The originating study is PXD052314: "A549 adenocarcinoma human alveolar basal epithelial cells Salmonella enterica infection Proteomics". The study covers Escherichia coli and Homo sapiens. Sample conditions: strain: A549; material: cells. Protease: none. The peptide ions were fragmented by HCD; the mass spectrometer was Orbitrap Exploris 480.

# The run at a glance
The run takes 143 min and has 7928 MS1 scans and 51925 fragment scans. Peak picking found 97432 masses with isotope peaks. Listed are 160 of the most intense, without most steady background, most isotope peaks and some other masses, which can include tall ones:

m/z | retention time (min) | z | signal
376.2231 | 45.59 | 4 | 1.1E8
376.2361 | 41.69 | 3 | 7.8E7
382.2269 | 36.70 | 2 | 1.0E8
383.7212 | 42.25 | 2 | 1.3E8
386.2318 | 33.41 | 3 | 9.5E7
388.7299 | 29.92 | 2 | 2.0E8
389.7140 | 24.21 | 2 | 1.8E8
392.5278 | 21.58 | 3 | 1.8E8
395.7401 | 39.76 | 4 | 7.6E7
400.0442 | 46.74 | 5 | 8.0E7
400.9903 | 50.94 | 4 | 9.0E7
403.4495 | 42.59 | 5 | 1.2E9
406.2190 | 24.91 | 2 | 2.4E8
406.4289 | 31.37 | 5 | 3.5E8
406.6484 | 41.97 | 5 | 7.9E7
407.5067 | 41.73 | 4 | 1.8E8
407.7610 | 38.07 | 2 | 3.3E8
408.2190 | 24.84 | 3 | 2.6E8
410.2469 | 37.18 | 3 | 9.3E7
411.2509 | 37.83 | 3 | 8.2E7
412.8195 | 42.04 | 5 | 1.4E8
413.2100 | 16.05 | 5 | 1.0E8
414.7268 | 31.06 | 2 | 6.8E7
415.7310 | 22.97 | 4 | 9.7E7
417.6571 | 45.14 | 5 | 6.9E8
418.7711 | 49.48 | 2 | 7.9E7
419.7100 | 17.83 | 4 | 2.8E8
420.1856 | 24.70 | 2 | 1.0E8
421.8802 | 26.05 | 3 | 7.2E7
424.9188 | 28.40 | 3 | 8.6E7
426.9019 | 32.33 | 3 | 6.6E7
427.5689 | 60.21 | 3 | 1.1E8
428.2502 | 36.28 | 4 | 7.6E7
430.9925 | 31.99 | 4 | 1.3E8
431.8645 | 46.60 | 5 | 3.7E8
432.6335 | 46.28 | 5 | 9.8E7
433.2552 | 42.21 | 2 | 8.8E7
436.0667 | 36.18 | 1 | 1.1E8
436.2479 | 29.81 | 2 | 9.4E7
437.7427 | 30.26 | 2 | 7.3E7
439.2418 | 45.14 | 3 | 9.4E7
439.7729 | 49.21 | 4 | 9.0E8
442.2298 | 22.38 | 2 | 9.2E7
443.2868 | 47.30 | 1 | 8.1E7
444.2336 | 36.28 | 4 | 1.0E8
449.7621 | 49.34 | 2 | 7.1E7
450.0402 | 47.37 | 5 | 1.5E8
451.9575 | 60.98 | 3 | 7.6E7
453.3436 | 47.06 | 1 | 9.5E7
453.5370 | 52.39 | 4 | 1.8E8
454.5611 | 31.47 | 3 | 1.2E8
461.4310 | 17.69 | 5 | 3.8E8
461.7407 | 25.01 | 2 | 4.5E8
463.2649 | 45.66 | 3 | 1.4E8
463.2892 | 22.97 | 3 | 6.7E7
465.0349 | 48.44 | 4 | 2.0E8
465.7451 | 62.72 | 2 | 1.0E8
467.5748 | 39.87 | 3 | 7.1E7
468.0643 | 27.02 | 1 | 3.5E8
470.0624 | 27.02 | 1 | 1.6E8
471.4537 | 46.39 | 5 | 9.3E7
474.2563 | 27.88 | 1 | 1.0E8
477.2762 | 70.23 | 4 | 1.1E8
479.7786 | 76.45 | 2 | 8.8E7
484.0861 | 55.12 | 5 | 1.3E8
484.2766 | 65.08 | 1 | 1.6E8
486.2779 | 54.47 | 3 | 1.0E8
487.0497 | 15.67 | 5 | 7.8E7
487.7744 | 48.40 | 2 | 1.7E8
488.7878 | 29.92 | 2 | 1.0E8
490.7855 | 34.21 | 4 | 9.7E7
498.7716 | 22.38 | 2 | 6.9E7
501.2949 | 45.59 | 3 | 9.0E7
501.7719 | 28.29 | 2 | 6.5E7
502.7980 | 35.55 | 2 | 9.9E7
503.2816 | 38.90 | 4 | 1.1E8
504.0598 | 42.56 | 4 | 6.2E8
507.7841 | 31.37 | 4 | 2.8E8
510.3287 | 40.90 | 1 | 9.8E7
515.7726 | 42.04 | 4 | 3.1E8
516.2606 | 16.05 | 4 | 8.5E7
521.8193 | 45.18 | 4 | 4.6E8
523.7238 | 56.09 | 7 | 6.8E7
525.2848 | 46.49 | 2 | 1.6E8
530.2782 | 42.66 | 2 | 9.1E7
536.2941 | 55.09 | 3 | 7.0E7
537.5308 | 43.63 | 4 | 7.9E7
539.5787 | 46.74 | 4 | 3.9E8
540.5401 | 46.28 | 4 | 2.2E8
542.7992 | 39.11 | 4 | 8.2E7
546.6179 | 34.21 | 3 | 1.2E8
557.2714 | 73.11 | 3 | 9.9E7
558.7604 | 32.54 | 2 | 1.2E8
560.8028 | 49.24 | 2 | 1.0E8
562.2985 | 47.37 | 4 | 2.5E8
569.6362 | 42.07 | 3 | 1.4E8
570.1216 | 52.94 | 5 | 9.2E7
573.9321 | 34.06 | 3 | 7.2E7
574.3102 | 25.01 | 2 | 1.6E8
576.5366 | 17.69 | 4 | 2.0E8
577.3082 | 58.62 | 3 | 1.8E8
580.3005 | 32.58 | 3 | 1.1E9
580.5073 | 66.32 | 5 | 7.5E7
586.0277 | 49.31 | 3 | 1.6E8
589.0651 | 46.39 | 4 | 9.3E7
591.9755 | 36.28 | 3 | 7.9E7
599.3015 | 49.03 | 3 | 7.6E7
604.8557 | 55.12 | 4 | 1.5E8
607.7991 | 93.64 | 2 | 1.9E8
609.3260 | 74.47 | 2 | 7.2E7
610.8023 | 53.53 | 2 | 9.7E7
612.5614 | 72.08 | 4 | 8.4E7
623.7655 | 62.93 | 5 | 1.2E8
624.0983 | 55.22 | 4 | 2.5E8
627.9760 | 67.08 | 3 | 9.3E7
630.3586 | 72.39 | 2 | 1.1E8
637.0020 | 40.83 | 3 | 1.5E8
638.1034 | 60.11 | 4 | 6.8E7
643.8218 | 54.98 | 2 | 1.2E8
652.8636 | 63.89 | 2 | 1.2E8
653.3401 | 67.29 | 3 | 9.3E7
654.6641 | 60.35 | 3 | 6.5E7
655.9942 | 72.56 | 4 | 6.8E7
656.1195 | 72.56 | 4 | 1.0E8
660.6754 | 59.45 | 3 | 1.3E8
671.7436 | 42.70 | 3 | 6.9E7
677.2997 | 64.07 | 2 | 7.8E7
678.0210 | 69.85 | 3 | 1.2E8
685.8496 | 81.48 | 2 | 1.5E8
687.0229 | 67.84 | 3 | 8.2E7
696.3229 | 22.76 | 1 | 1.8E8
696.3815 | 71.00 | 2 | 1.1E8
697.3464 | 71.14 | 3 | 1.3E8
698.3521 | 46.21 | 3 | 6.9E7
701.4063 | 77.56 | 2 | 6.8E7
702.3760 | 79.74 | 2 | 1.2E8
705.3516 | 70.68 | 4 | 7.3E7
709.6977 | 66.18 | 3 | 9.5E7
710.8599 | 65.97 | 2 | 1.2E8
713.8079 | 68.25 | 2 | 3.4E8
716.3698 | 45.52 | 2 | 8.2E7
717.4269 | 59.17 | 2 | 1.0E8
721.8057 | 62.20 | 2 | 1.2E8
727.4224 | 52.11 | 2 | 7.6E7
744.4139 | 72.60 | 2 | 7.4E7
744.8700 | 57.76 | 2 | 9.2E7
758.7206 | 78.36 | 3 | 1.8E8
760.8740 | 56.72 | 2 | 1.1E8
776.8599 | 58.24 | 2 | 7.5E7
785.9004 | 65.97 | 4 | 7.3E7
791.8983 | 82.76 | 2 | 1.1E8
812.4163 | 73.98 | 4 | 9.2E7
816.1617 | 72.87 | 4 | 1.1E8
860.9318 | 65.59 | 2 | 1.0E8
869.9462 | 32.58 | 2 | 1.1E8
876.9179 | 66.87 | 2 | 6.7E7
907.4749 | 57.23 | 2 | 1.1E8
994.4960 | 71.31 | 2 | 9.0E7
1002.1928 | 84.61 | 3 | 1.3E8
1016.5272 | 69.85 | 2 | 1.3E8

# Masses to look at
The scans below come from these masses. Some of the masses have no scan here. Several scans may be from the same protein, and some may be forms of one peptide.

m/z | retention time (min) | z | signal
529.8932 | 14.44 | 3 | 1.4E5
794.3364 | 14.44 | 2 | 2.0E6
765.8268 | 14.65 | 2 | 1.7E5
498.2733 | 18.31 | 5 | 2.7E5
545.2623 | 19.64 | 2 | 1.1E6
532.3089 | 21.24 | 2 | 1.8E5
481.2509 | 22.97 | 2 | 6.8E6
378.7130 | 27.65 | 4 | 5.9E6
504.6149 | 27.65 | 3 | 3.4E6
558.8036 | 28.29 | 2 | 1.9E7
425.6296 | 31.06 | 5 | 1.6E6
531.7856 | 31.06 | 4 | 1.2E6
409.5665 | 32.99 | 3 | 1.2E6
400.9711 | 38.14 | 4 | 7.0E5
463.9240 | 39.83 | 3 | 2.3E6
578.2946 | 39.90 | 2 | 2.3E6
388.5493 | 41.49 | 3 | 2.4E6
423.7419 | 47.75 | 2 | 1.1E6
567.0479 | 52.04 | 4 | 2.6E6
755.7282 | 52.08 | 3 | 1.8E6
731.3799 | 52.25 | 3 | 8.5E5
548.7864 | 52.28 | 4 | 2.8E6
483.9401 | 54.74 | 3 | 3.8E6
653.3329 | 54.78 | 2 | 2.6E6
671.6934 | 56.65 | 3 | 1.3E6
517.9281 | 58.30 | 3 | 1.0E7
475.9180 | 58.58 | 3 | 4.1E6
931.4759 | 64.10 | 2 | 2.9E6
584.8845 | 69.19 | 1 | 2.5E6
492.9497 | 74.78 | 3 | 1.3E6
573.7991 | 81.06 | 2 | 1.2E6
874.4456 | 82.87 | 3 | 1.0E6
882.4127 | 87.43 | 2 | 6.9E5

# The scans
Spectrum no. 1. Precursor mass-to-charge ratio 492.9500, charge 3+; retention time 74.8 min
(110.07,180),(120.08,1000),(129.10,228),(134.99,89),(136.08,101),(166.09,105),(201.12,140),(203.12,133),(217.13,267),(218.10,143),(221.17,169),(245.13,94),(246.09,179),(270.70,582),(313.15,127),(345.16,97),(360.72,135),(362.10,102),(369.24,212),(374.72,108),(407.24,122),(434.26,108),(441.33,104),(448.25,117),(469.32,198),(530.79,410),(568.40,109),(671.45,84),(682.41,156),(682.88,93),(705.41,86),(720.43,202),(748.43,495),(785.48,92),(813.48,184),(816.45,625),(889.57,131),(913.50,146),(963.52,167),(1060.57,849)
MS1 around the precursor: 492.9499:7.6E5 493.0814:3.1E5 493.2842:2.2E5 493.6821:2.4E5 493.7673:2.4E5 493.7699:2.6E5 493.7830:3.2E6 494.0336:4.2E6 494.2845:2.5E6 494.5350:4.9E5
Peak labels: 889.57 = y8, 201.12 = a2
Top hit: LDDMISTLKKISI - 60%; else something else - 40%
Protein: T-complex protein 1 subunit gamma (CCT3, P49368), if the peptide is right
Apparently also in the isolation window: RKLAVNMVPFPRLHFF, 4+, precursor 493.78. Ions: 166.09 = y1, 313.15 = y2, 469.32 = b4, 568.40 = b5, 813.48 = b7, 816.45 = y6, 963.52 = y7, 1060.57 = y8

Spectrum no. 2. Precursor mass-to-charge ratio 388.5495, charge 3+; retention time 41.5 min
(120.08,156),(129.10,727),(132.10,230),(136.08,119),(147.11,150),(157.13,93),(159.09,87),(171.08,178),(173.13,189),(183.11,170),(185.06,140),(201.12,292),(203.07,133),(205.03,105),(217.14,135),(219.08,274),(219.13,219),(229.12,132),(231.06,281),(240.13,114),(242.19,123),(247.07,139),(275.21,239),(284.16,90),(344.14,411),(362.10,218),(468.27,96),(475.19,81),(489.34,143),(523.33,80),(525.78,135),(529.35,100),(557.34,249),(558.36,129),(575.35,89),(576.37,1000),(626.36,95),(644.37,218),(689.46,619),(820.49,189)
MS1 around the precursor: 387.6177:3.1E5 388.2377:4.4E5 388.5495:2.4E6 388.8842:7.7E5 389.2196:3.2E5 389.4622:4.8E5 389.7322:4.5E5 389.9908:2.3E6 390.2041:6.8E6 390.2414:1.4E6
Peak labels: 147.11 = y1 +K, 275.21 = y2 +K, 489.34 = y4 +TL, 576.37 = y5 +S, 689.46 = y6 +I, 820.49 = y7 +M, 468.27 = y8(2+) +D, 525.78 = y9(2+) +D, 229.12 = b2 +LD, 344.14 = b3 +D, 475.19 = b4 +M, 129.10 = y1-H2O, 558.36 = y5-H2O, 201.12 = a2, 203.07 = DD-CO internal, 219.08 = DM-CO internal, 231.06 = DD internal, 242.19 = LK internal, 247.07 = DM internal, 362.10 = DDM internal
Top hit: LDDMISTLKK - 99%
Protein: T-complex protein 1 subunit gamma (CCT3, P49368)

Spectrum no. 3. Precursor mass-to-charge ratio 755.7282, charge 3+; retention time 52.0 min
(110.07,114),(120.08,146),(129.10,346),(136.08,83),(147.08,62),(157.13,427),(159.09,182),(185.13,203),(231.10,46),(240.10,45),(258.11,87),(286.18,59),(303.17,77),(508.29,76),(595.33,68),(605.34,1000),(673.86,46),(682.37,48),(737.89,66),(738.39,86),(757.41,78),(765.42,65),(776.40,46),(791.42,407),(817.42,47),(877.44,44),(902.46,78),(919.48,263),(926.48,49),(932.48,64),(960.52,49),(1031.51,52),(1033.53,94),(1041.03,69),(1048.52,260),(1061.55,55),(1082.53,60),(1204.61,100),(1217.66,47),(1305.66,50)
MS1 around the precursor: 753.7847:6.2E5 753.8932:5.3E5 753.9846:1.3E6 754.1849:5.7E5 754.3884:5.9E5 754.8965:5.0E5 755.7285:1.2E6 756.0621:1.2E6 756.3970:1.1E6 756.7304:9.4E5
Peak labels: 508.29 = y4, 605.34 = y5 +P, 303.17 = y5(2+), 791.42 = y6 +W, 919.48 = y7 +Q, 1048.52 = y8 +E, 1204.61 = y10 +GV, 1305.66 = y11 +T, 1041.03 = y18(2+), 185.13 = b2 +AL, 286.18 = b3 +T, 960.52 = b9, 1217.66 = b12 +TGV, 673.86 = b13(2+) +E, 737.89 = b14(2+) +Q, 902.46 = y7-NH3, 157.13 = a2, 231.10 = TE internal, 240.10 = EQ-H2O internal, 258.11 = EQ internal, 136.08 = imm. Y, 159.09 = imm. W, 738.39 = b14(2+)+i
Top hit: ALTEKSKAMTGVEQWPYRAV - 90%
Protein: T-complex protein 1 subunit gamma (CCT3, P49368)

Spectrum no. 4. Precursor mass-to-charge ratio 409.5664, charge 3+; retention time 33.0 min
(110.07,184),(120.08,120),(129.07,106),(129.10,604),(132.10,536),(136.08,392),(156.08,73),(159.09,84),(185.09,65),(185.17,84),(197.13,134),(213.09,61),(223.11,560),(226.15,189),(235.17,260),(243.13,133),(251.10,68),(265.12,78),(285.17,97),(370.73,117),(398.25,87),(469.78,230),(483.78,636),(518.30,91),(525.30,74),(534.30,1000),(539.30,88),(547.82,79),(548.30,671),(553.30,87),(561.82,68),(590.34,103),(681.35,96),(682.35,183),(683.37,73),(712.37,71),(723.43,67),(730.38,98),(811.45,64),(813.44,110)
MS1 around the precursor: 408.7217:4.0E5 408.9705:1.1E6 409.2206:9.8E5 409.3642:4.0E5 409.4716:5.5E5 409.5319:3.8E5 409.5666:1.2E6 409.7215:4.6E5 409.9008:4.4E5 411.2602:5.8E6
Peak labels: 132.10 = y1 +L, 730.38 = y6, 129.07 = b2 +GA, 285.17 = b3 +R, 398.25 = b4 +I, 370.73 = b7(2+) +VSR, 483.78 = b9(2+) +PE, 548.30 = b10(2+) +E, 243.13 = y2-H2O, 712.37 = y6-H2O, 723.43 = b7-NH3
Top hit: GARIVSRPEEL - 99%
Protein: T-complex protein 1 subunit gamma (CCT3, P49368)

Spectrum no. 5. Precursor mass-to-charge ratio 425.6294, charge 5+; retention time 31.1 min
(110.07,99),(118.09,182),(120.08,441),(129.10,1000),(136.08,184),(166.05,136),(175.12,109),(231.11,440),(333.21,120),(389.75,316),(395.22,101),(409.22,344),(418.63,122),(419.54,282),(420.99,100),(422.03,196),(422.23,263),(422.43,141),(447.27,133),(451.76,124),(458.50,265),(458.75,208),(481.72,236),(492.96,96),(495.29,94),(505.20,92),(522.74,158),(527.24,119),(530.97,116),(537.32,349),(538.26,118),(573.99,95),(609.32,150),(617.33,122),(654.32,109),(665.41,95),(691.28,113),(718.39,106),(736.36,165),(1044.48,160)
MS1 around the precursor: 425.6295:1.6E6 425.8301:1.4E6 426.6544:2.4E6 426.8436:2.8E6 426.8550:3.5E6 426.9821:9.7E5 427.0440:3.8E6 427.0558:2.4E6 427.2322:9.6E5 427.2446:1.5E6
Peak labels: 175.12 = y1 +R, 409.22 = y3 +YA, 537.32 = y4 +K, 665.41 = y5 +K, 333.21 = y5(2+), 389.75 = y6(2+) +I, 447.27 = y7(2+) +D, 492.96 = y12(3+), 530.97 = y13(3+) +N, 573.99 = y14(3+) +E, 495.29 = y8-NH3(2+), 422.03 = precursor-H2O(5+), 422.23 = precursor-NH3(5+), 120.08 = imm. F, 136.08 = imm. Y, 422.43 = precursor-NH3(5+)+i
Top hit: QFEENGRKEIDIKKYAR - 99%
Protein: T-complex protein 1 subunit gamma (CCT3, P49368)

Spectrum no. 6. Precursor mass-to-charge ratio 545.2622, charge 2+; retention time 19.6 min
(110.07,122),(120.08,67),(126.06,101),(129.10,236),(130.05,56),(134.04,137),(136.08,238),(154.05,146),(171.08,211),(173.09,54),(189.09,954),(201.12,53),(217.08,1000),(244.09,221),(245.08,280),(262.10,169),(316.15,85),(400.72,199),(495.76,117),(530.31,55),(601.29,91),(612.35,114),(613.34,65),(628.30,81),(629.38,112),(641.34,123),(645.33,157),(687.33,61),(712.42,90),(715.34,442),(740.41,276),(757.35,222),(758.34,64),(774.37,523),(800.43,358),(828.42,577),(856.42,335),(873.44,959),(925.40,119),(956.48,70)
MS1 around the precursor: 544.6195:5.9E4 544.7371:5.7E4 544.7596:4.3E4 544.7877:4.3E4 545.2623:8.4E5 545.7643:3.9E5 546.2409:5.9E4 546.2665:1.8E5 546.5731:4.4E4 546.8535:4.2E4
Peak labels: 134.04 = y1 +D, 262.10 = y2 +Q, 645.33 = y5 +RNL, 774.37 = y6 +E, 873.44 = y7 +V, 217.08 = b2 +SE, 316.15 = b3 +V, 601.29 = b5 +ER, 715.34 = b6 +N, 828.42 = b7 +L, 956.48 = b8 +Q, 244.09 = y2-H2O, 245.08 = y2-NH3, 628.30 = y5-NH3, 757.35 = y6-NH3, 856.42 = y7-NH3, 189.09 = a2, 800.43 = a7
Top hit: SEVERNLQD - 99%
Protein: T-complex protein 1 subunit gamma (CCT3, P49368)

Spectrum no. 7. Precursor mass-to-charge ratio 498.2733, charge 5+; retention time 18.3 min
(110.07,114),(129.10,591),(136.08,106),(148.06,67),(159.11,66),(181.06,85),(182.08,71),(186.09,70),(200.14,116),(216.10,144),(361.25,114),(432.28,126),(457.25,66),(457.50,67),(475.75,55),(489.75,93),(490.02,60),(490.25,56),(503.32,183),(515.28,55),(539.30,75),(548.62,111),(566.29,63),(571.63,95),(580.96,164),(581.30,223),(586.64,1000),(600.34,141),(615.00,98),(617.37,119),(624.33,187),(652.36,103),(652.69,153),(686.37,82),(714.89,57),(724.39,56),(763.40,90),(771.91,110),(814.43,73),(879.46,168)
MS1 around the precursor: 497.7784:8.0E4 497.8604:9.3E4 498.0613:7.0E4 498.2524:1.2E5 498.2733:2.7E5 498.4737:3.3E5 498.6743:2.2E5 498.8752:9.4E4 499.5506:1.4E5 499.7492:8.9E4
Peak labels: 361.25 = y3 +KTI, 432.28 = y4 +A, 503.32 = y5 +A, 617.37 = y6 +N, 216.10 = b2 +SQ, 686.37 = b12(2+), 548.62 = b15(3+) +QSG, 879.46 = b16(2+) +N, 586.64 = b16(3+), 624.33 = b17(3+) +I, 600.34 = y6-NH3, 186.09 = NA internal, 200.14 = AK internal
Top hit: SQNTKRESGRKVQSGNINAAKTI - 90%
Protein: T-complex protein 1 subunit gamma (CCT3, P49368)

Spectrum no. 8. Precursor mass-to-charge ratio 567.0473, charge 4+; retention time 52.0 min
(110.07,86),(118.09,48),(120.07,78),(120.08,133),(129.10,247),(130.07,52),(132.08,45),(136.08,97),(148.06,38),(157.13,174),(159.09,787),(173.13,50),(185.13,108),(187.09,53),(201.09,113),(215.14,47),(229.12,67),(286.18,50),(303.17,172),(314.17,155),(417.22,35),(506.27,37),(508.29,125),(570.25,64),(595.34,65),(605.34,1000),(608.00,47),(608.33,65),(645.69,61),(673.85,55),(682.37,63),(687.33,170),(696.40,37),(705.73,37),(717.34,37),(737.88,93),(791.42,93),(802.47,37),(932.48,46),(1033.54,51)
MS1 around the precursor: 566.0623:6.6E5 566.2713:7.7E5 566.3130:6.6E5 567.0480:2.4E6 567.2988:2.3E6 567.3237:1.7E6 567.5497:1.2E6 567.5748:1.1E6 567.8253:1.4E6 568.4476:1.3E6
Same neutral mass as scan 3, at another charge and at about the same time. The peaks in common include scan 3's b2, b3, b13(2+), b14(2+), y4, y5, y5(2+) and y6.
Peak labels: 118.09 = y1 +V, 508.29 = y4 +YRA, 605.34 = y5 +P, 303.17 = y5(2+), 791.42 = y6 +W, 185.13 = b2 +AL, 286.18 = b3 +T, 673.85 = b13(2+), 737.88 = b14(2+) +Q, 157.13 = a2, 215.14 = LT internal, 229.12 = VE internal, 417.22 = PYR internal, 136.08 = imm. Y, 159.09 = imm. W
Top hit: ALTEKSKAMTGVEQWPYRAV - 90%
Protein: T-complex protein 1 subunit gamma (CCT3, P49368)

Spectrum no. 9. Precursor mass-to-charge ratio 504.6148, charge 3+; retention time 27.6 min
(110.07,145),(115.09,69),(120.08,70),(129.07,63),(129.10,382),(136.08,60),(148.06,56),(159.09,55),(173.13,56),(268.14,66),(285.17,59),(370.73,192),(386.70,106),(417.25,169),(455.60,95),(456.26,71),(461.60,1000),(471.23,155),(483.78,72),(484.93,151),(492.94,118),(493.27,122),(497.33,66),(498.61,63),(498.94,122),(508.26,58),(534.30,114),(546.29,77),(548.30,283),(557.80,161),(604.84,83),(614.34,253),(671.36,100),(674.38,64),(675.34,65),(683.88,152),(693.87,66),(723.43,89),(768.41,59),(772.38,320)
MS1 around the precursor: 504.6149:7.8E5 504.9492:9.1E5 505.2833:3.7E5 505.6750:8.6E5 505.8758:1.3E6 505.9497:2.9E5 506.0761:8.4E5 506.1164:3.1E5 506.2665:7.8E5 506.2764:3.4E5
Compared with scan 4, the neutral mass is about 285.15 Da heavier. The peaks in common include that scan's b2, b3, b7(2+), b9(2+) and b10(2+). Moved by the same mass: that scan's y1 to 417.25 (y3 here).
Peak labels: 148.06 = y1 +E, 417.25 = y3 +LR, 546.29 = y4 +E, 772.38 = y6 +PE, 386.70 = y6(2+), 508.26 = y8(2+) +SR, 557.80 = y9(2+) +V, 614.34 = y10(2+) +I, 129.07 = b2 +GA, 285.17 = b3 +R, 497.33 = b5 +IV, 370.73 = b7(2+) +SR, 483.78 = b9(2+) +PE, 548.30 = b10(2+) +E, 604.84 = b11(2+) +L, 683.88 = y11-NH3(2+), 268.14 = b3-NH3, 723.43 = b7-NH3, 674.38 = b12-NH3(2+), 498.61 = precursor-H2O(3+), 498.94 = precursor-NH3(3+)
Top hit: GARIVSRPEELRE - 99%
Protein: T-complex protein 1 subunit gamma (CCT3, P49368)

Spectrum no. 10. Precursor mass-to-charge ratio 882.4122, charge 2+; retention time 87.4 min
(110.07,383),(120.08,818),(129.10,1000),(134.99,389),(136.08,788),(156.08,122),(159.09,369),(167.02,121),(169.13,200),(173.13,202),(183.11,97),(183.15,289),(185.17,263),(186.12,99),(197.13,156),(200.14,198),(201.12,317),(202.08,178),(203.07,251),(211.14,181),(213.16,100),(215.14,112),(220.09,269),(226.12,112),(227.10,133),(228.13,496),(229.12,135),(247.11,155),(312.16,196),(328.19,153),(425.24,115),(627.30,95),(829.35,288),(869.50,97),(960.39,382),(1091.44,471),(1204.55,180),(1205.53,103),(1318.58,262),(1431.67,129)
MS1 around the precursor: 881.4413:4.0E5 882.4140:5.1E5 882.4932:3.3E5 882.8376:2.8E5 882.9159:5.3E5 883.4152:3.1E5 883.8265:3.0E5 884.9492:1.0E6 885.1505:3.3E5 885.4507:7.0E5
Peak labels: 220.09 = y2 +NS, 197.13 = b2 +PV, 312.16 = b3 +D, 425.24 = b4 +I, 627.30 = b6 +SD, 829.35 = b8 +SD, 960.39 = b9 +M, 1091.44 = b10 +M, 1318.58 = b12 +LN, 1431.67 = b13 +I, 202.08 = y2-H2O, 203.07 = y2-NH3, 169.13 = a2, 328.19 = VDI internal
Top hit: PVDISDSDMMLNIINS - 99%
Protein: T-complex protein 1 subunit gamma (CCT3, P49368)

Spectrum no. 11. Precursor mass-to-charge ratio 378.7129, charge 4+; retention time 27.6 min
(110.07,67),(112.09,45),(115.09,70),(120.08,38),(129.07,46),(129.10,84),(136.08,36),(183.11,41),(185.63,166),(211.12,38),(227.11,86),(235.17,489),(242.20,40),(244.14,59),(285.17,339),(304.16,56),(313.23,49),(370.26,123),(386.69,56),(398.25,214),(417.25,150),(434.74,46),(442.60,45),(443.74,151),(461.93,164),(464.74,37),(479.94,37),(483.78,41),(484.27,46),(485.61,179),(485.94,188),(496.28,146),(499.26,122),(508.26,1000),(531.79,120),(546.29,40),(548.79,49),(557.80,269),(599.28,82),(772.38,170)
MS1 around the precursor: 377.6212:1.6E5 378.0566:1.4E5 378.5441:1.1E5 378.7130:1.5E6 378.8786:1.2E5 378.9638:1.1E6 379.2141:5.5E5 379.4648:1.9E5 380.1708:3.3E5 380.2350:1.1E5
Same neutral mass as scan 9, at another charge and at about the same time. Shared peaks include that scan's b3, b9(2+), y3, y4, y6, y6(2+), y8(2+) and y9(2+).
Peak labels: 304.16 = y2 +RE, 417.25 = y3 +L, 546.29 = y4 +E, 772.38 = y6 +PE, 386.69 = y6(2+), 464.74 = y7(2+) +R, 508.26 = y8(2+) +S, 557.80 = y9(2+) +V, 461.93 = y11(3+) +RI, 485.61 = y12(3+) +A, 129.07 = b2 +GA, 285.17 = b3 +R, 398.25 = b4 +I, 483.78 = b9(2+), 499.26 = y8-H2O(2+), 548.79 = y9-H2O(2+), 370.26 = a4, 244.14 = SR internal, 112.09 = imm. R-NH3, 485.94 = y12(3+)+i
Top hit: GARIVSRPEELRE - 99%
Protein: T-complex protein 1 subunit gamma (CCT3, P49368)

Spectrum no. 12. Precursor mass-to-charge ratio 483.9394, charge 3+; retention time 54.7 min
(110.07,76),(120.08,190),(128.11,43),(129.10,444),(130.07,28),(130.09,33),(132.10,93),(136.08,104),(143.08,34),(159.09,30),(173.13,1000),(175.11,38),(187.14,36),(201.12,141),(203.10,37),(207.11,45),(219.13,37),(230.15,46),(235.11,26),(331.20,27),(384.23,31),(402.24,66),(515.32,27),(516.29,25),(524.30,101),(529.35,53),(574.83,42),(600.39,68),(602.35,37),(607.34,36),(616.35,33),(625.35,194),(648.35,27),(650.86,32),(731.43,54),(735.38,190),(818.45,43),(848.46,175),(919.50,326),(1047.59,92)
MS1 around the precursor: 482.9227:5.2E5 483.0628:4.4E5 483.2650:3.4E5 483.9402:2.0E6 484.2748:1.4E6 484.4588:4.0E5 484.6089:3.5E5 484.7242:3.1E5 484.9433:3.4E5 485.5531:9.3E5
Peak labels: 132.10 = y1 +L, 219.13 = y2 +S, 648.35 = y5 +RWS, 735.38 = y6 +S, 848.46 = y7 +I, 919.50 = y8 +A, 1047.59 = y9 +K, 524.30 = y9(2+), 574.83 = y10(2+) +T, 625.35 = y11(2+) +T, 201.12 = b2 +SI, 602.35 = b6, 616.35 = b11(2+), 607.34 = b11-H2O(2+), 650.86 = b12-H2O(2+), 173.13 = a2, 175.11 = TT-CO internal, 203.10 = TT internal, 230.15 = TK internal, 331.20 = TTK internal, 402.24 = TTKA internal, 159.09 = imm. W
Top hit: SITTKAISRWSSL - 99%
Protein: T-complex protein 1 subunit gamma (CCT3, P49368)

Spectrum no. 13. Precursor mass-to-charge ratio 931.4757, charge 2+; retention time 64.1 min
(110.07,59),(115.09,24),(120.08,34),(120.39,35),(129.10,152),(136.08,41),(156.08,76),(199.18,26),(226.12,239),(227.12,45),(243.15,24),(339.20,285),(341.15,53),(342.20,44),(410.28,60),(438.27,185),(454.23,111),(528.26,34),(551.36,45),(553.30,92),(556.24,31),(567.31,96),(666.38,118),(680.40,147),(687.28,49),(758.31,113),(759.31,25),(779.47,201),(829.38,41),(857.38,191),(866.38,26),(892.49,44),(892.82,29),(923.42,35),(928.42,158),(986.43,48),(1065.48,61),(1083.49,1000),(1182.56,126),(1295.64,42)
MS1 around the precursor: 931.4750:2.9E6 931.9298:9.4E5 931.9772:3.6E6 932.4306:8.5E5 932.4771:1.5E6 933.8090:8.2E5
Peak labels: 156.08 = y1 +H, 227.12 = y2 +A, 528.26 = y5 +MAV, 986.43 = y11, 1083.49 = y12 +P, 1182.56 = y13 +V, 1295.64 = y14 +L, 342.20 = b3 +LLD, 567.31 = b5 +PQ, 680.40 = b6 +L, 779.47 = b7 +V, 1065.48 = y12-H2O, 199.18 = a2, 226.12 = PQ internal, 339.20 = PQL internal, 341.15 = DPQ internal, 438.27 = PQLV internal, 454.23 = LDPQ internal, 110.07 = imm. H
Top hit: LLDPQLVPGGGASEMAVAH - 90%
Protein: T-complex protein 1 subunit gamma (CCT3, P49368)

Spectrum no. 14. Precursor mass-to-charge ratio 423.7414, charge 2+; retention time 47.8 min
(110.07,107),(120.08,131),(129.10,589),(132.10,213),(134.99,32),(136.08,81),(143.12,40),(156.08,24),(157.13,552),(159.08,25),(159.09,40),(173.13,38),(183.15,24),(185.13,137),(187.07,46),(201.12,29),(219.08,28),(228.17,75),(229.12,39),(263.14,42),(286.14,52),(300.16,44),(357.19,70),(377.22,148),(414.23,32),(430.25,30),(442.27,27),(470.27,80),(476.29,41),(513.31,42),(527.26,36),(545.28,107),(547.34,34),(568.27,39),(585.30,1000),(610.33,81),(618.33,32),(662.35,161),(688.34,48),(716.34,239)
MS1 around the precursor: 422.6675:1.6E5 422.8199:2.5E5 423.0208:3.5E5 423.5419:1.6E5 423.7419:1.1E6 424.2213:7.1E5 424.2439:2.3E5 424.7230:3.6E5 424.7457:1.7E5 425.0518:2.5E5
Peak labels: 377.22 = y3 +KMV, 476.29 = y4 +V, 662.35 = y6 +DA, 185.13 = b2 +AL, 300.16 = b3 +D, 157.13 = a2, 286.14 = DAV internal, 414.23 = DAVK internal, 430.25 = AVKM internal
Top hit: ALDAVKMV - 99%
Protein: T-complex protein 1 subunit gamma (CCT3, P49368)

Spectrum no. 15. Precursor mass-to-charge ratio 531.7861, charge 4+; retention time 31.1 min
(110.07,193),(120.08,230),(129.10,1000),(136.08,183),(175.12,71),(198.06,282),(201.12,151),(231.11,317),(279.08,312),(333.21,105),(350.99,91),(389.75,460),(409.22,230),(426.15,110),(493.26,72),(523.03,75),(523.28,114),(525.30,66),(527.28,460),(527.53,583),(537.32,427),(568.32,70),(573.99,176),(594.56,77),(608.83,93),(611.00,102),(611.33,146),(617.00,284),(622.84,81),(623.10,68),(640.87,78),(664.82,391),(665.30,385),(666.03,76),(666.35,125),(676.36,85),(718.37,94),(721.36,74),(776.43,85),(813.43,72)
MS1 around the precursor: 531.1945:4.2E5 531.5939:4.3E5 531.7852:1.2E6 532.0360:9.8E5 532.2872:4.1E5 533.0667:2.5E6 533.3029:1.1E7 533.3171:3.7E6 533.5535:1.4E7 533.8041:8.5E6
Same neutral mass as scan 5, at another charge and at about the same time. Recurring here: scan 5's y1, y3, y4, y5(2+), y6(2+) and y14(3+).
Peak labels: 175.12 = y1 +R, 409.22 = y3 +YA, 537.32 = y4 +K, 333.21 = y5(2+) +K, 389.75 = y6(2+) +I, 568.32 = y9(2+) +EID, 573.99 = y14(3+), 617.00 = y15(3+) +E, 666.03 = y16(3+) +F, 664.82 = b11-H2O(2+), 665.30 = b11-NH3(2+), 721.36 = b12-H2O(2+), 527.28 = precursor-H2O(4+), 527.53 = precursor-NH3(4+), 120.08 = imm. F, 136.08 = imm. Y
Top hit: QFEENGRKEIDIKKYAR - 99%
Protein: T-complex protein 1 subunit gamma (CCT3, P49368)

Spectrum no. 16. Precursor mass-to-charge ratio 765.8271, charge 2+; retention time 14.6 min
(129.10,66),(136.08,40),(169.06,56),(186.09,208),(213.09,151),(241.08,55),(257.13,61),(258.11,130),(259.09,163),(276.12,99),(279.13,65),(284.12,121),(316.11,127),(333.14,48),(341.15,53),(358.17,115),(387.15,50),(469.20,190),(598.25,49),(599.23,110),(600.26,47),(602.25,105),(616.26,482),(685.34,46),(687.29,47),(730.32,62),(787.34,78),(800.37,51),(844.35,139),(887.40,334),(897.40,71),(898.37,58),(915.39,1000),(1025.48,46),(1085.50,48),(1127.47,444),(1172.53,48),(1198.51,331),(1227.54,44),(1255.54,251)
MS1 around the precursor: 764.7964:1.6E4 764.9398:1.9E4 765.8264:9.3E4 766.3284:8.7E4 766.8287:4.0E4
Peak labels: 276.12 = y2 +QE, 333.14 = y3 +G, 616.26 = y6 +PDA, 687.29 = y7 +A, 1085.50 = y11, 1172.53 = y12 +S, 602.25 = b5, 730.32 = b6 +Q, 787.34 = b7 +G, 844.35 = b8 +G, 915.39 = b9 +A, 1127.47 = b11 +PD, 1198.51 = b12 +A, 1255.54 = b13 +G, 258.11 = y2-H2O, 259.09 = y2-NH3, 316.11 = y3-NH3, 387.15 = y4-NH3, 598.25 = y6-H2O, 599.23 = y6-NH3, 897.40 = b9-H2O, 898.37 = b9-NH3, 887.40 = a9, 1227.54 = a13, 186.09 = QG internal, 213.09 = PD internal, 257.13 = AGQ internal, 284.12 = APD internal, 341.15 = GAPD internal, 469.20 = PDAGQ internal
Top hit: DDQSRQGGAPDAGQE - 99%
Protein: T-complex protein 1 subunit gamma (CCT3, P49368)

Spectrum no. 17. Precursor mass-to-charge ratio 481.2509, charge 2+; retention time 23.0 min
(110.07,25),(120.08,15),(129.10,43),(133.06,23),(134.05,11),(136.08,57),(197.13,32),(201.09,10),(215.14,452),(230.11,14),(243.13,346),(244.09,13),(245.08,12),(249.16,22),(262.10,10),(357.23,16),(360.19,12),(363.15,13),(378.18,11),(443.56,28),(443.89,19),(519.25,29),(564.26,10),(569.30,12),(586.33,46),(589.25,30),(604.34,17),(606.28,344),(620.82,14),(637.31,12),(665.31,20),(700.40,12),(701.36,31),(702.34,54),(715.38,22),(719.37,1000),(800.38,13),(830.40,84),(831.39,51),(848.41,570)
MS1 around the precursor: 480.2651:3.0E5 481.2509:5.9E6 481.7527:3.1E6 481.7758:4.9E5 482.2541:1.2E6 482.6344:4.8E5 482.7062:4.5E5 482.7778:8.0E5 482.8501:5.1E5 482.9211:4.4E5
Peak labels: 134.05 = y1 +D, 262.10 = y2 +Q, 363.15 = y3 +T, 519.25 = y4 +R, 606.28 = y5 +S, 719.37 = y6 +I, 360.19 = y6(2+), 848.41 = y7 +E, 243.13 = b2 +IE, 700.40 = b6, 244.09 = y2-H2O, 245.08 = y2-NH3, 701.36 = y6-H2O, 702.34 = y6-NH3, 830.40 = y7-H2O, 215.14 = a2, 230.11 = TQ internal, 357.23 = ISR internal
Top hit: IEISRTQD - 99%
Protein: T-complex protein 1 subunit gamma (CCT3, P49368)

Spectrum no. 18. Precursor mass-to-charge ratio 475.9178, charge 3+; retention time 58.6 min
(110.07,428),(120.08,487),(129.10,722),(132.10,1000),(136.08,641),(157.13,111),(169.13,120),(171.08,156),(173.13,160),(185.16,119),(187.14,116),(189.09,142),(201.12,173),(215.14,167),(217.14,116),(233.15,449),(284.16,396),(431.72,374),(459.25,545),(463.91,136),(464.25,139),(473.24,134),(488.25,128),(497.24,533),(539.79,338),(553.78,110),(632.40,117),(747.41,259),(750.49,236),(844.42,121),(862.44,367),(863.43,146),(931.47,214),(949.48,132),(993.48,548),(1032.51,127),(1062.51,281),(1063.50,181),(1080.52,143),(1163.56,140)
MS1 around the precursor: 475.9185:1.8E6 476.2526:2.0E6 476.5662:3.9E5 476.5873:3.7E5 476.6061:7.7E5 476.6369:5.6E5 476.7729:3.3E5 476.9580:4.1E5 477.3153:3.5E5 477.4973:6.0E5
Peak labels: 132.10 = y1 +L, 233.15 = y2 +T, 747.41 = b6, 862.44 = b7 +D, 431.72 = b7(2+), 993.48 = b8 +M, 497.24 = b8(2+), 553.78 = b9(2+) +I, 215.14 = y2-H2O, 171.08 = ST-H2O internal, 173.13 = IS-CO internal, 189.09 = ST internal, 201.12 = IS internal, 136.08 = imm. Y
Top hit: YRKALDDMISTL - 99%
Protein: T-complex protein 1 subunit gamma (CCT3, P49368)

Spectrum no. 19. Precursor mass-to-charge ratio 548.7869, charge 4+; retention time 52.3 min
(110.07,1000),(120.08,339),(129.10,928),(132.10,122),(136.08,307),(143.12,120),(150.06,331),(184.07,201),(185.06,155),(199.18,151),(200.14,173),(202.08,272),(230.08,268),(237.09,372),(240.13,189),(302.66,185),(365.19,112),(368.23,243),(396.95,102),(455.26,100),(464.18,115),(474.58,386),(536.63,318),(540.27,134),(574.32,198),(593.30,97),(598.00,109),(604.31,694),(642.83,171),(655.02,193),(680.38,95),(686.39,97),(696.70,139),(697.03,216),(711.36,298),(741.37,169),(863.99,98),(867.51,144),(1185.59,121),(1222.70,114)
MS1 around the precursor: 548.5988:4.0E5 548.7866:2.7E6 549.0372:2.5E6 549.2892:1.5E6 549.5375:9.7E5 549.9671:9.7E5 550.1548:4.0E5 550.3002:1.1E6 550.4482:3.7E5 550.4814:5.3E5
Peak labels: 150.06 = y1 +M, 237.09 = y2 +S, 365.19 = y3 +K, 604.31 = y6 +PAA, 302.66 = y6(2+), 741.37 = y7 +H, 536.63 = y14(3+), 574.32 = y15(3+) +I, 598.00 = y16(3+) +A, 655.02 = y18(3+) +GN, 230.08 = b2 +ND, 540.27 = b10-NH3(2+), 202.08 = a2, 200.14 = AK internal, 240.13 = PAA internal, 368.23 = PAAK internal, 455.26 = PAAKS internal, 110.07 = imm. H
Top hit: NDGNAILREIQVQHPAAKSM - 90%
Protein: T-complex protein 1 subunit gamma (CCT3, P49368)

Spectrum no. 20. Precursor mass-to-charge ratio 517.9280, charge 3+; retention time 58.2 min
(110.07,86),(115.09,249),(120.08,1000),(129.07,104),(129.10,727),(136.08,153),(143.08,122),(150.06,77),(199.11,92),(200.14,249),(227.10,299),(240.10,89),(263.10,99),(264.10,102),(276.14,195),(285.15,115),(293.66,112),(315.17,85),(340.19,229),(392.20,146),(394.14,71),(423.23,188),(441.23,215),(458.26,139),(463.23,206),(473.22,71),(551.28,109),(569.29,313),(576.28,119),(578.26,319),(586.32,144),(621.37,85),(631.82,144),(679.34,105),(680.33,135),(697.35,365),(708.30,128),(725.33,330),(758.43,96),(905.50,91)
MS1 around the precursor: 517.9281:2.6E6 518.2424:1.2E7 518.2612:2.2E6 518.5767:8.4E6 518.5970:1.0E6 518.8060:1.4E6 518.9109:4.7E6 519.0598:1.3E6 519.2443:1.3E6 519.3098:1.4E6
Peak labels: 621.37 = y5, 758.43 = y6 +H, 905.50 = y7 +F, 631.82 = y11(2+), 143.08 = b2 +AA, 115.09 = a2, 110.07 = imm. H, 120.08 = imm. F, 136.08 = imm. Y
Top hit: AAFGANDFHRIYIG - 90%
Protein: E3 ubiquitin-protein ligase BRE1A (RNF20, Q5VTR2)
Apparently also in the isolation window: PELTQQMFDAKNM, 3+, precursor 518.24. Ions: 150.06 = y1, 227.10 = b2, 264.10 = y2, 340.19 = b3, 392.20 = y3, 441.23 = b4, 463.23 = y4, 569.29 = b5, 578.26 = y5, 697.35 = b6, 725.33 = y6

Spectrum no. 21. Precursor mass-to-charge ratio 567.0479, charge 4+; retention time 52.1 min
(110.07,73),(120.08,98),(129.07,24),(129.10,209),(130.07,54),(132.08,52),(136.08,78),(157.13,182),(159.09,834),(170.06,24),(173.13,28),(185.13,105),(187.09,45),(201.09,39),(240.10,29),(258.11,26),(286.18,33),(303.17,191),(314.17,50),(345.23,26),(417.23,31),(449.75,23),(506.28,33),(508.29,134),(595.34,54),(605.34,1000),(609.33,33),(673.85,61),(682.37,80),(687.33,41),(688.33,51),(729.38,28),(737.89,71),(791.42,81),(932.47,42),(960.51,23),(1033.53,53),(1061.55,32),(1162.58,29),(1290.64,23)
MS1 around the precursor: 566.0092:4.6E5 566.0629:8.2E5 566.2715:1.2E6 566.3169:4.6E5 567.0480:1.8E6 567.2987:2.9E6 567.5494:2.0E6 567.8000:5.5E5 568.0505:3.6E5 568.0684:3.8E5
Same neutral mass as scan 3, at another charge and at about the same time. Shared peaks include that scan's b2, b3, b13(2+), b14(2+), y4, y5, y5(2+) and y6.
Peak labels: 345.23 = y3 +RAV, 508.29 = y4 +Y, 605.34 = y5 +P, 303.17 = y5(2+), 791.42 = y6 +W, 185.13 = b2 +AL, 286.18 = b3 +T, 609.33 = b12(2+), 673.85 = b13(2+) +E, 737.89 = b14(2+) +Q, 157.13 = a2, 240.10 = EQ-H2O internal, 258.11 = EQ internal, 417.23 = PYR internal, 136.08 = imm. Y, 159.09 = imm. W
Top hit: ALTEKSKAMTGVEQWPYRAV - 99%
Protein: T-complex protein 1 subunit gamma (CCT3, P49368)

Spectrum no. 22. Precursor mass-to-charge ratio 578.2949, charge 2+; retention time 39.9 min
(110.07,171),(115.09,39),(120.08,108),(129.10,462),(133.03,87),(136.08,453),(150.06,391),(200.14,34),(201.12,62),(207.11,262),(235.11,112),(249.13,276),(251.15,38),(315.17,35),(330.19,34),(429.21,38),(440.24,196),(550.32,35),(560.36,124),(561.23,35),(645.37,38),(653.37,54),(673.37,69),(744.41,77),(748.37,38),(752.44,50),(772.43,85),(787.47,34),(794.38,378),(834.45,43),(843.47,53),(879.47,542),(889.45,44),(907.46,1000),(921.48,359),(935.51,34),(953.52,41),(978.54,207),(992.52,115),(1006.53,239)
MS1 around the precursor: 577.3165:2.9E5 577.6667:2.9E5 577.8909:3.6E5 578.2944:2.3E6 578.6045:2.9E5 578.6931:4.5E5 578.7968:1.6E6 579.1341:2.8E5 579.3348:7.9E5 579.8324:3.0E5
Peak labels: -
Top hit: no confident match

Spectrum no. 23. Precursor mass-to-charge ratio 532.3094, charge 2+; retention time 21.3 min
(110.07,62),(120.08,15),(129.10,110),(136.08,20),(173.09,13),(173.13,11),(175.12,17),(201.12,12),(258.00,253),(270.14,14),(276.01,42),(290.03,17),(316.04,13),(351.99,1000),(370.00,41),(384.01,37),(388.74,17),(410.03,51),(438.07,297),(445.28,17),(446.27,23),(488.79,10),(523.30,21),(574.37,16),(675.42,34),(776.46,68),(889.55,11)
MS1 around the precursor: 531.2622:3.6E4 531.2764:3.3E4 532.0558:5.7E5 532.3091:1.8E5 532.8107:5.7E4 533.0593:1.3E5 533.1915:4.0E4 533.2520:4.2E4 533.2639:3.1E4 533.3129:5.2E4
Peak labels: 175.12 = y1 +R, 446.27 = y4 +AIS, 574.37 = y5 +K, 675.42 = y6 +T, 776.46 = y7 +T, 388.74 = y7(2+), 889.55 = y8 +I, 445.28 = y8(2+), 488.79 = y9(2+) +S, 270.14 = b3-H2O, 523.30 = precursor-H2O(2+)
Top hit: SSITTKAISR - 90%
Protein: T-complex protein 1 subunit gamma (CCT3, P49368)

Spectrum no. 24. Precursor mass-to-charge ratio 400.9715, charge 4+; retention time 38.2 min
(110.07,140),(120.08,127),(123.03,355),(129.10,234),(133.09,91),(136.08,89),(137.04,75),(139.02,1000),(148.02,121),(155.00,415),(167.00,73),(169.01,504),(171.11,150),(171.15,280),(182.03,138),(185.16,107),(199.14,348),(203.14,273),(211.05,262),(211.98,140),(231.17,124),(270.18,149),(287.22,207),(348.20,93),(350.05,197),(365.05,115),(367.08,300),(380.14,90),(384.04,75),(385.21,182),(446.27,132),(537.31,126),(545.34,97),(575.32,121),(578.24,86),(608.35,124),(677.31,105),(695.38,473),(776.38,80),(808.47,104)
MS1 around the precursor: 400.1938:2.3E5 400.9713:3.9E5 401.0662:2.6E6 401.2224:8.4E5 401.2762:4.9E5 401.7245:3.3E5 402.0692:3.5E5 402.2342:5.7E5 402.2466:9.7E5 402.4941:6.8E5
Peak labels: 537.31 = y4, 608.35 = y5 +A, 695.38 = y6 +S, 348.20 = y6(2+), 808.47 = y7 +I, 380.14 = b3-NH3, 578.24 = b5-NH3, 677.31 = b6-NH3, 776.38 = b7-NH3, 110.07 = imm. H, 136.08 = imm. Y
Top hit: QMHPTVVISAYRKA - 90%
Protein: T-complex protein 1 subunit gamma (CCT3, P49368)

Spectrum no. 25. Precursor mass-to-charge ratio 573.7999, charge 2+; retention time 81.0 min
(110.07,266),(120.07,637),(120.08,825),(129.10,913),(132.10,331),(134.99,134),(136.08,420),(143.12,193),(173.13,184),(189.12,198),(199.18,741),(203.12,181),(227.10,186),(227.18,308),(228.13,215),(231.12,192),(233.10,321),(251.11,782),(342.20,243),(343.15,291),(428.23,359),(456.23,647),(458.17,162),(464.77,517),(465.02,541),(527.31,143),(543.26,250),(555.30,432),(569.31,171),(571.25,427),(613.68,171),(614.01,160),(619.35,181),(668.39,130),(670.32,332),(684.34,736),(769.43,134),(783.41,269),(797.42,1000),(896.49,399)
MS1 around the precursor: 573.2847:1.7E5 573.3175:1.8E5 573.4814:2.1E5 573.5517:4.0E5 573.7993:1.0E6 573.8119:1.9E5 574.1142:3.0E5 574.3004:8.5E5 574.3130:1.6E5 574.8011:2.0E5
Peak labels: 120.07 = y1 +T, 251.11 = y2 +M, 227.18 = b2 +LL, 342.20 = b3 +D, 684.34 = b7, 797.42 = b8 +I, 896.49 = b9 +V, 233.10 = y2-H2O, 199.18 = a2, 769.43 = a8, 228.13 = GGI internal, 343.15 = PMGG internal, 456.23 = PMGGI internal, 555.30 = PMGGIV internal
Top hit: LLDPMGGIVMT - 99%
Protein: T-complex protein 1 subunit gamma (CCT3, P49368)

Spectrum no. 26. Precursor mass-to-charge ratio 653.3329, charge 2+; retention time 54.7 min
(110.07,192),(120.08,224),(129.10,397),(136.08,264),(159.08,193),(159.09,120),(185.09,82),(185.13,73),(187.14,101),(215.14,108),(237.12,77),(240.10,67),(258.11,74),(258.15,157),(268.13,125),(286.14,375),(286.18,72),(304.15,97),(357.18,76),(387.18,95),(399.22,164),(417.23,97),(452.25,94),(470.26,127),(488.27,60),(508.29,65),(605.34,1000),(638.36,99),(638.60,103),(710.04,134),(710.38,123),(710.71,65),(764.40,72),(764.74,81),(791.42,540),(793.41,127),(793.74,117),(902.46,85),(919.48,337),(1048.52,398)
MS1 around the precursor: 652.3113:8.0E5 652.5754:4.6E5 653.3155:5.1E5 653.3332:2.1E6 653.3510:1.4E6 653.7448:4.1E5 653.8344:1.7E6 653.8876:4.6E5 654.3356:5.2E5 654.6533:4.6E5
Relative to scan 8, this peptide measures about 959.51 Da lighter. The peaks in common include that scan's y4, y5 and y6.
Peak labels: 508.29 = y4, 605.34 = y5 +P, 791.42 = y6 +W, 919.48 = y7 +Q, 1048.52 = y8 +E, 159.08 = b2 +TG, 258.15 = b3 +V, 902.46 = y7-NH3, 240.10 = EQ-H2O internal, 258.11 = EQ internal, 268.13 = GVE-H2O internal, 286.14 = GVE internal, 357.18 = VEQ internal, 136.08 = imm. Y, 159.09 = imm. W
Top hit: TGVEQWPYRAV - 99%
Protein: T-complex protein 1 subunit gamma (CCT3, P49368)

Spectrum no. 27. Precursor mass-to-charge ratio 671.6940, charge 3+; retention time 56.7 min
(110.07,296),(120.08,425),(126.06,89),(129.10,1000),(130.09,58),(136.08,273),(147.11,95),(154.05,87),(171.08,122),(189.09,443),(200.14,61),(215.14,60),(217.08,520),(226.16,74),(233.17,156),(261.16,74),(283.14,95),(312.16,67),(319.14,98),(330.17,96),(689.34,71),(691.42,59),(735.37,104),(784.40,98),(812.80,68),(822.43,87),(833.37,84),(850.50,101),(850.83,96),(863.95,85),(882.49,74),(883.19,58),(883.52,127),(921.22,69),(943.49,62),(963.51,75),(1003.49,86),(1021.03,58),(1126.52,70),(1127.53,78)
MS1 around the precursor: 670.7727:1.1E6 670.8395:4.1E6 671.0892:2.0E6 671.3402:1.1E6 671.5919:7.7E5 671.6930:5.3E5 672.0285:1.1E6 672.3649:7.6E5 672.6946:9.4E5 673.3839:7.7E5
Peak labels: 319.14 = y2 +HY, 833.37 = y7, 1003.49 = y9 +GI, 226.16 = b2 +KP, 882.49 = b8, 261.16 = b5-H2O(2+), 110.07 = imm. H, 136.08 = imm. Y
Top hit: KPDVVITEKGISDLAQHY - 90%
Protein: T-complex protein 1 subunit gamma (CCT3, P49368)

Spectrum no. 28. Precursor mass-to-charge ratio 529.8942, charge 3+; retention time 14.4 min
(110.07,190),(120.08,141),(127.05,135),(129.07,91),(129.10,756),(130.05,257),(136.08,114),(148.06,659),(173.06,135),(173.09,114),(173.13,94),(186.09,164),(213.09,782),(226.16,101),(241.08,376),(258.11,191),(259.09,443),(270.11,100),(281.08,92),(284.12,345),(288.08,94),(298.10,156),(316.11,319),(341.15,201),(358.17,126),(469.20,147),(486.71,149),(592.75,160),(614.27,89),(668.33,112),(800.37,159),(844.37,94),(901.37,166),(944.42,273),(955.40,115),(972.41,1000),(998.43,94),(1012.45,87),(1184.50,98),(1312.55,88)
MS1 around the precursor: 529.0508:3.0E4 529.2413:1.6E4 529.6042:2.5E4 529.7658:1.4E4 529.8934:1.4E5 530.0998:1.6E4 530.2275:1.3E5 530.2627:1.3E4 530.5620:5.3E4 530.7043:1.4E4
Relative to scan 16, the neutral mass is about 57.02 Da heavier. Moved by the same mass: scan 16's b7 to 844.37 (b8 here), b8 to 901.37 (b9 here), b9 to 972.41 (b10 here), b11 to 1184.50 (b12 here), b13 to 1312.55 (b14 here).
Peak labels: 148.06 = y1 +E, 173.06 = b2 +GD, 288.08 = b3 +D, 844.37 = b8, 901.37 = b9 +G, 972.41 = b10 +A, 486.71 = b10(2+), 1184.50 = b12 +PD, 592.75 = b12(2+), 1312.55 = b14 +AG, 130.05 = y1-H2O, 258.11 = y2-H2O, 259.09 = y2-NH3, 316.11 = y3-NH3, 955.40 = b10-NH3, 944.42 = a10, 129.07 = GA internal, 186.09 = QG internal, 213.09 = PD internal, 284.12 = APD internal, 341.15 = GAPD internal, 469.20 = PDAGQ internal
Top hit: GDDQSRQGGAPDAGQE - 99%
Protein: T-complex protein 1 subunit gamma (CCT3, P49368)

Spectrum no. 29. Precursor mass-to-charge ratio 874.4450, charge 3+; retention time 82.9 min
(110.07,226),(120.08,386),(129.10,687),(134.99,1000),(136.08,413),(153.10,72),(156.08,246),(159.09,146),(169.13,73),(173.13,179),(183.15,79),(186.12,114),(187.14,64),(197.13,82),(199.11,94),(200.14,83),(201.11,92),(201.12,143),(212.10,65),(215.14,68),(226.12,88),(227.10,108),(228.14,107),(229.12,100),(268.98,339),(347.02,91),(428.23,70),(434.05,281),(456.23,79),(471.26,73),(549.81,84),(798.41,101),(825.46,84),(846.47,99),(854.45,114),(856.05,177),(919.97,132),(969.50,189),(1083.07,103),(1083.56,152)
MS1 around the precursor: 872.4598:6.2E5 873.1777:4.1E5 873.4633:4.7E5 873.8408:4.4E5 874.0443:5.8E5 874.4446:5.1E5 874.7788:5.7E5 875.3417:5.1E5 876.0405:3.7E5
Peak labels: 156.08 = y1 +H, 854.45 = y15(2+), 919.97 = y16(2+) +M, 969.50 = y17(2+) +V, 1083.07 = y20(2+) +GGI, 798.41 = y22(3+) +PM, 229.12 = b2 +LD, 201.12 = a2, 110.07 = imm. H
Top hit: LDPMGGIVMTNDGNAILREIQVQH - 90%
Protein: T-complex protein 1 subunit gamma (CCT3, P49368)

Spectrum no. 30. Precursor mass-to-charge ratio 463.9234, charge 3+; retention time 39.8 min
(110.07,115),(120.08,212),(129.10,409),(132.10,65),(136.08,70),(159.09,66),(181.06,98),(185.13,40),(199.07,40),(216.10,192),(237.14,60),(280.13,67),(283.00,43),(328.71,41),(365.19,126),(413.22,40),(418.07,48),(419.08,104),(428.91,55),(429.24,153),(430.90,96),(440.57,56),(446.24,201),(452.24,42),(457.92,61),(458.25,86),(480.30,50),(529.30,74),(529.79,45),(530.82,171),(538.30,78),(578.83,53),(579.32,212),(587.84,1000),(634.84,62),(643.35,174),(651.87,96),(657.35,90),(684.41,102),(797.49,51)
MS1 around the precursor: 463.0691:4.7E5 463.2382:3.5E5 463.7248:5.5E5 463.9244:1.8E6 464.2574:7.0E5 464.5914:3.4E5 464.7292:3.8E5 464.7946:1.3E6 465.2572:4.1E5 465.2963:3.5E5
Peak labels: 480.30 = y8(2+), 530.82 = y9(2+) +T, 587.84 = y10(2+) +N, 651.87 = y11(2+) +Q, 216.10 = b2 +SQ, 578.83 = y10-H2O(2+), 579.32 = y10-NH3(2+), 643.35 = y11-NH3(2+), 199.07 = b2-NH3, 457.92 = precursor-H2O(3+), 458.25 = precursor-NH3(3+)
Top hit: SQNTKRESGRKV - 90%
Protein: T-complex protein 1 subunit gamma (CCT3, P49368)

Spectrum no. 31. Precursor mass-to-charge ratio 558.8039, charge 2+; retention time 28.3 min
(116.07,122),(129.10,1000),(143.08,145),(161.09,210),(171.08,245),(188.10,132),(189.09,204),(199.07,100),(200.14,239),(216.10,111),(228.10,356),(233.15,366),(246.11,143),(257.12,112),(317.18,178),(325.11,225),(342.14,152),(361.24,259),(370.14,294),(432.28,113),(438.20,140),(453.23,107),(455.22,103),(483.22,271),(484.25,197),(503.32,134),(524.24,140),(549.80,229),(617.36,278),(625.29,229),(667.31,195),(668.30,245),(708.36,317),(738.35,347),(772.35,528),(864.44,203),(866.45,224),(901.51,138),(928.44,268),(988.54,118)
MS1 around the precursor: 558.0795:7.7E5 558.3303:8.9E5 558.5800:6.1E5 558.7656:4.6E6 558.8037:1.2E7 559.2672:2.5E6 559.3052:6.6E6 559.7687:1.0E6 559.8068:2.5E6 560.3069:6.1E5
Relative to scan 7, the neutral mass is about 1370.74 Da lighter. Shared peaks include scan 7's y3, y4, y5 and y6.
Peak labels: 233.15 = y2 +TI, 361.24 = y3 +K, 432.28 = y4 +A, 503.32 = y5 +A, 617.36 = y6 +N, 901.51 = y9 +GNI, 988.54 = y10 +S, 216.10 = b2 +QS, 199.07 = b2-NH3, 370.14 = b4-NH3, 483.22 = b5-NH3, 667.31 = b7-H2O, 668.30 = b7-NH3, 738.35 = b8-H2O, 866.45 = b9-H2O, 484.25 = b10-H2O(2+), 188.10 = a2, 549.80 = precursor-H2O(2+), 143.08 = AA internal, 200.14 = AK internal, 257.12 = NAA internal
Top hit: QSGNINAAKTI - 99%
Protein: T-complex protein 1 subunit gamma (CCT3, P49368)

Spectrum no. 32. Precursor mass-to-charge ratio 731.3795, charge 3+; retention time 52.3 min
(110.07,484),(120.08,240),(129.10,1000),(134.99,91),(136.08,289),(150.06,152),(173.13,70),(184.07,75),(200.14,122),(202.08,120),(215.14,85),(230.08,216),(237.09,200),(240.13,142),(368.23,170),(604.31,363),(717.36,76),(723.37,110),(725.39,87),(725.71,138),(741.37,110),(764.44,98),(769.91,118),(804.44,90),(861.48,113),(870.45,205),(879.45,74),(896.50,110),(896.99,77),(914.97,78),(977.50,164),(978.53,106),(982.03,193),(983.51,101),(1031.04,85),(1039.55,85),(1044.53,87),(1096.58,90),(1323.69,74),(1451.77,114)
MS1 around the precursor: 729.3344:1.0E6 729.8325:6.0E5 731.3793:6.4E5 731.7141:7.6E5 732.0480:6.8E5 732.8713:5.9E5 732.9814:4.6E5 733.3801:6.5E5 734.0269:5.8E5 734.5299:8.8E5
The same neutral mass as scan 19, at another charge and at about the same time. The peaks in common include that scan's b2, y1, y2, y6 and y7.
Peak labels: 150.06 = y1 +M, 237.09 = y2 +S, 604.31 = y6, 741.37 = y7 +H, 804.44 = y14(2+), 896.50 = y16(2+) +AI, 982.03 = y18(2+) +GN, 1039.55 = y19(2+) +D, 230.08 = b2 +ND, 1096.58 = b10, 1323.69 = b12 +QV, 1451.77 = b13 +Q, 978.53 = b18(2+), 1031.04 = y19-NH3(2+), 870.45 = b16-NH3(2+), 202.08 = a2, 725.71 = precursor-NH3(3+), 200.14 = AK internal, 240.13 = PAA internal, 368.23 = PAAK internal, 110.07 = imm. H
Top hit: NDGNAILREIQVQHPAAKSM - 99%
Protein: T-complex protein 1 subunit gamma (CCT3, P49368)

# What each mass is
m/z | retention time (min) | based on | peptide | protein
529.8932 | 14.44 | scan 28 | GDDQSRQGGAPDAGQE | CCT3
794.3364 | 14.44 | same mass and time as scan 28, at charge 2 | GDDQSRQGGAPDAGQE | CCT3
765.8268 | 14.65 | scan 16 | DDQSRQGGAPDAGQE | CCT3
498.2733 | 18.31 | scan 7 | SQNTKRESGRKVQSGNINAAKTI | CCT3
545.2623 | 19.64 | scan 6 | SEVERNLQD | CCT3
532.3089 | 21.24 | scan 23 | SSITTKAISR | CCT3
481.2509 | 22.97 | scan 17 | IEISRTQD | CCT3
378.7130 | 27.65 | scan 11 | GARIVSRPEELRE | CCT3
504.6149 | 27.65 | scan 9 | GARIVSRPEELRE | CCT3
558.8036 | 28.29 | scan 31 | QSGNINAAKTI | CCT3
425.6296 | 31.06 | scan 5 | QFEENGRKEIDIKKYAR | CCT3
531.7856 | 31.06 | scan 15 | QFEENGRKEIDIKKYAR | CCT3
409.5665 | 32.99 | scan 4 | GARIVSRPEEL | CCT3
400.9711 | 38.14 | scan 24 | QMHPTVVISAYRKA | CCT3
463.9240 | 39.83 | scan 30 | SQNTKRESGRKV | CCT3
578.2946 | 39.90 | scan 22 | unassigned | -
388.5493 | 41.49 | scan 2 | LDDMISTLKK | CCT3
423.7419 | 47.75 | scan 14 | ALDAVKMV | CCT3
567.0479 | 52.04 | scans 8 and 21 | ALTEKSKAMTGVEQWPYRAV | CCT3
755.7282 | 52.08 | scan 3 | ALTEKSKAMTGVEQWPYRAV | CCT3
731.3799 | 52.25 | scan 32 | NDGNAILREIQVQHPAAKSM | CCT3
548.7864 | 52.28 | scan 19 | NDGNAILREIQVQHPAAKSM | CCT3
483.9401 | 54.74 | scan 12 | SITTKAISRWSSL | CCT3
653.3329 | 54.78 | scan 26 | TGVEQWPYRAV | CCT3
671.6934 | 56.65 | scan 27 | KPDVVITEKGISDLAQHY | CCT3
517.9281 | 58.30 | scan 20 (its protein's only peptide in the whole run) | AAFGANDFHRIYIG | RNF20 (rests on one peptide)
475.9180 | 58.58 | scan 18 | YRKALDDMISTL | CCT3
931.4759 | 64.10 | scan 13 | LLDPQLVPGGGASEMAVAH | CCT3
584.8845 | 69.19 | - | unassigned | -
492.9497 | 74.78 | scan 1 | LDDMISTLKKISI (uncertain) | CCT3, if the peptide is right
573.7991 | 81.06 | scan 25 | LLDPMGGIVMT | CCT3
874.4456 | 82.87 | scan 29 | LDPMGGIVMTNDGNAILREIQVQH | CCT3
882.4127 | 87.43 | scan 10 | PVDISDSDMMLNIINS | CCT3

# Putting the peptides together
- Scans 2, 3, 4, 5, 6, 7, 8, 9, 10, 11, 12, 13, 14, 15, 16, 17, 18, 19, 21, 23, 24, 25, 26, 27, 28, 29, 30, 31 and 32: 24 peptides of T-complex protein 1 subunit gamma (CCT3, P49368). These scans cover residues 11-33, 50-88, 116-139, 143-171, 176-200, 286-303, 328-340, 385-393, 402-440 and 530-545 of its 545 residues. Scan 1 may belong here too.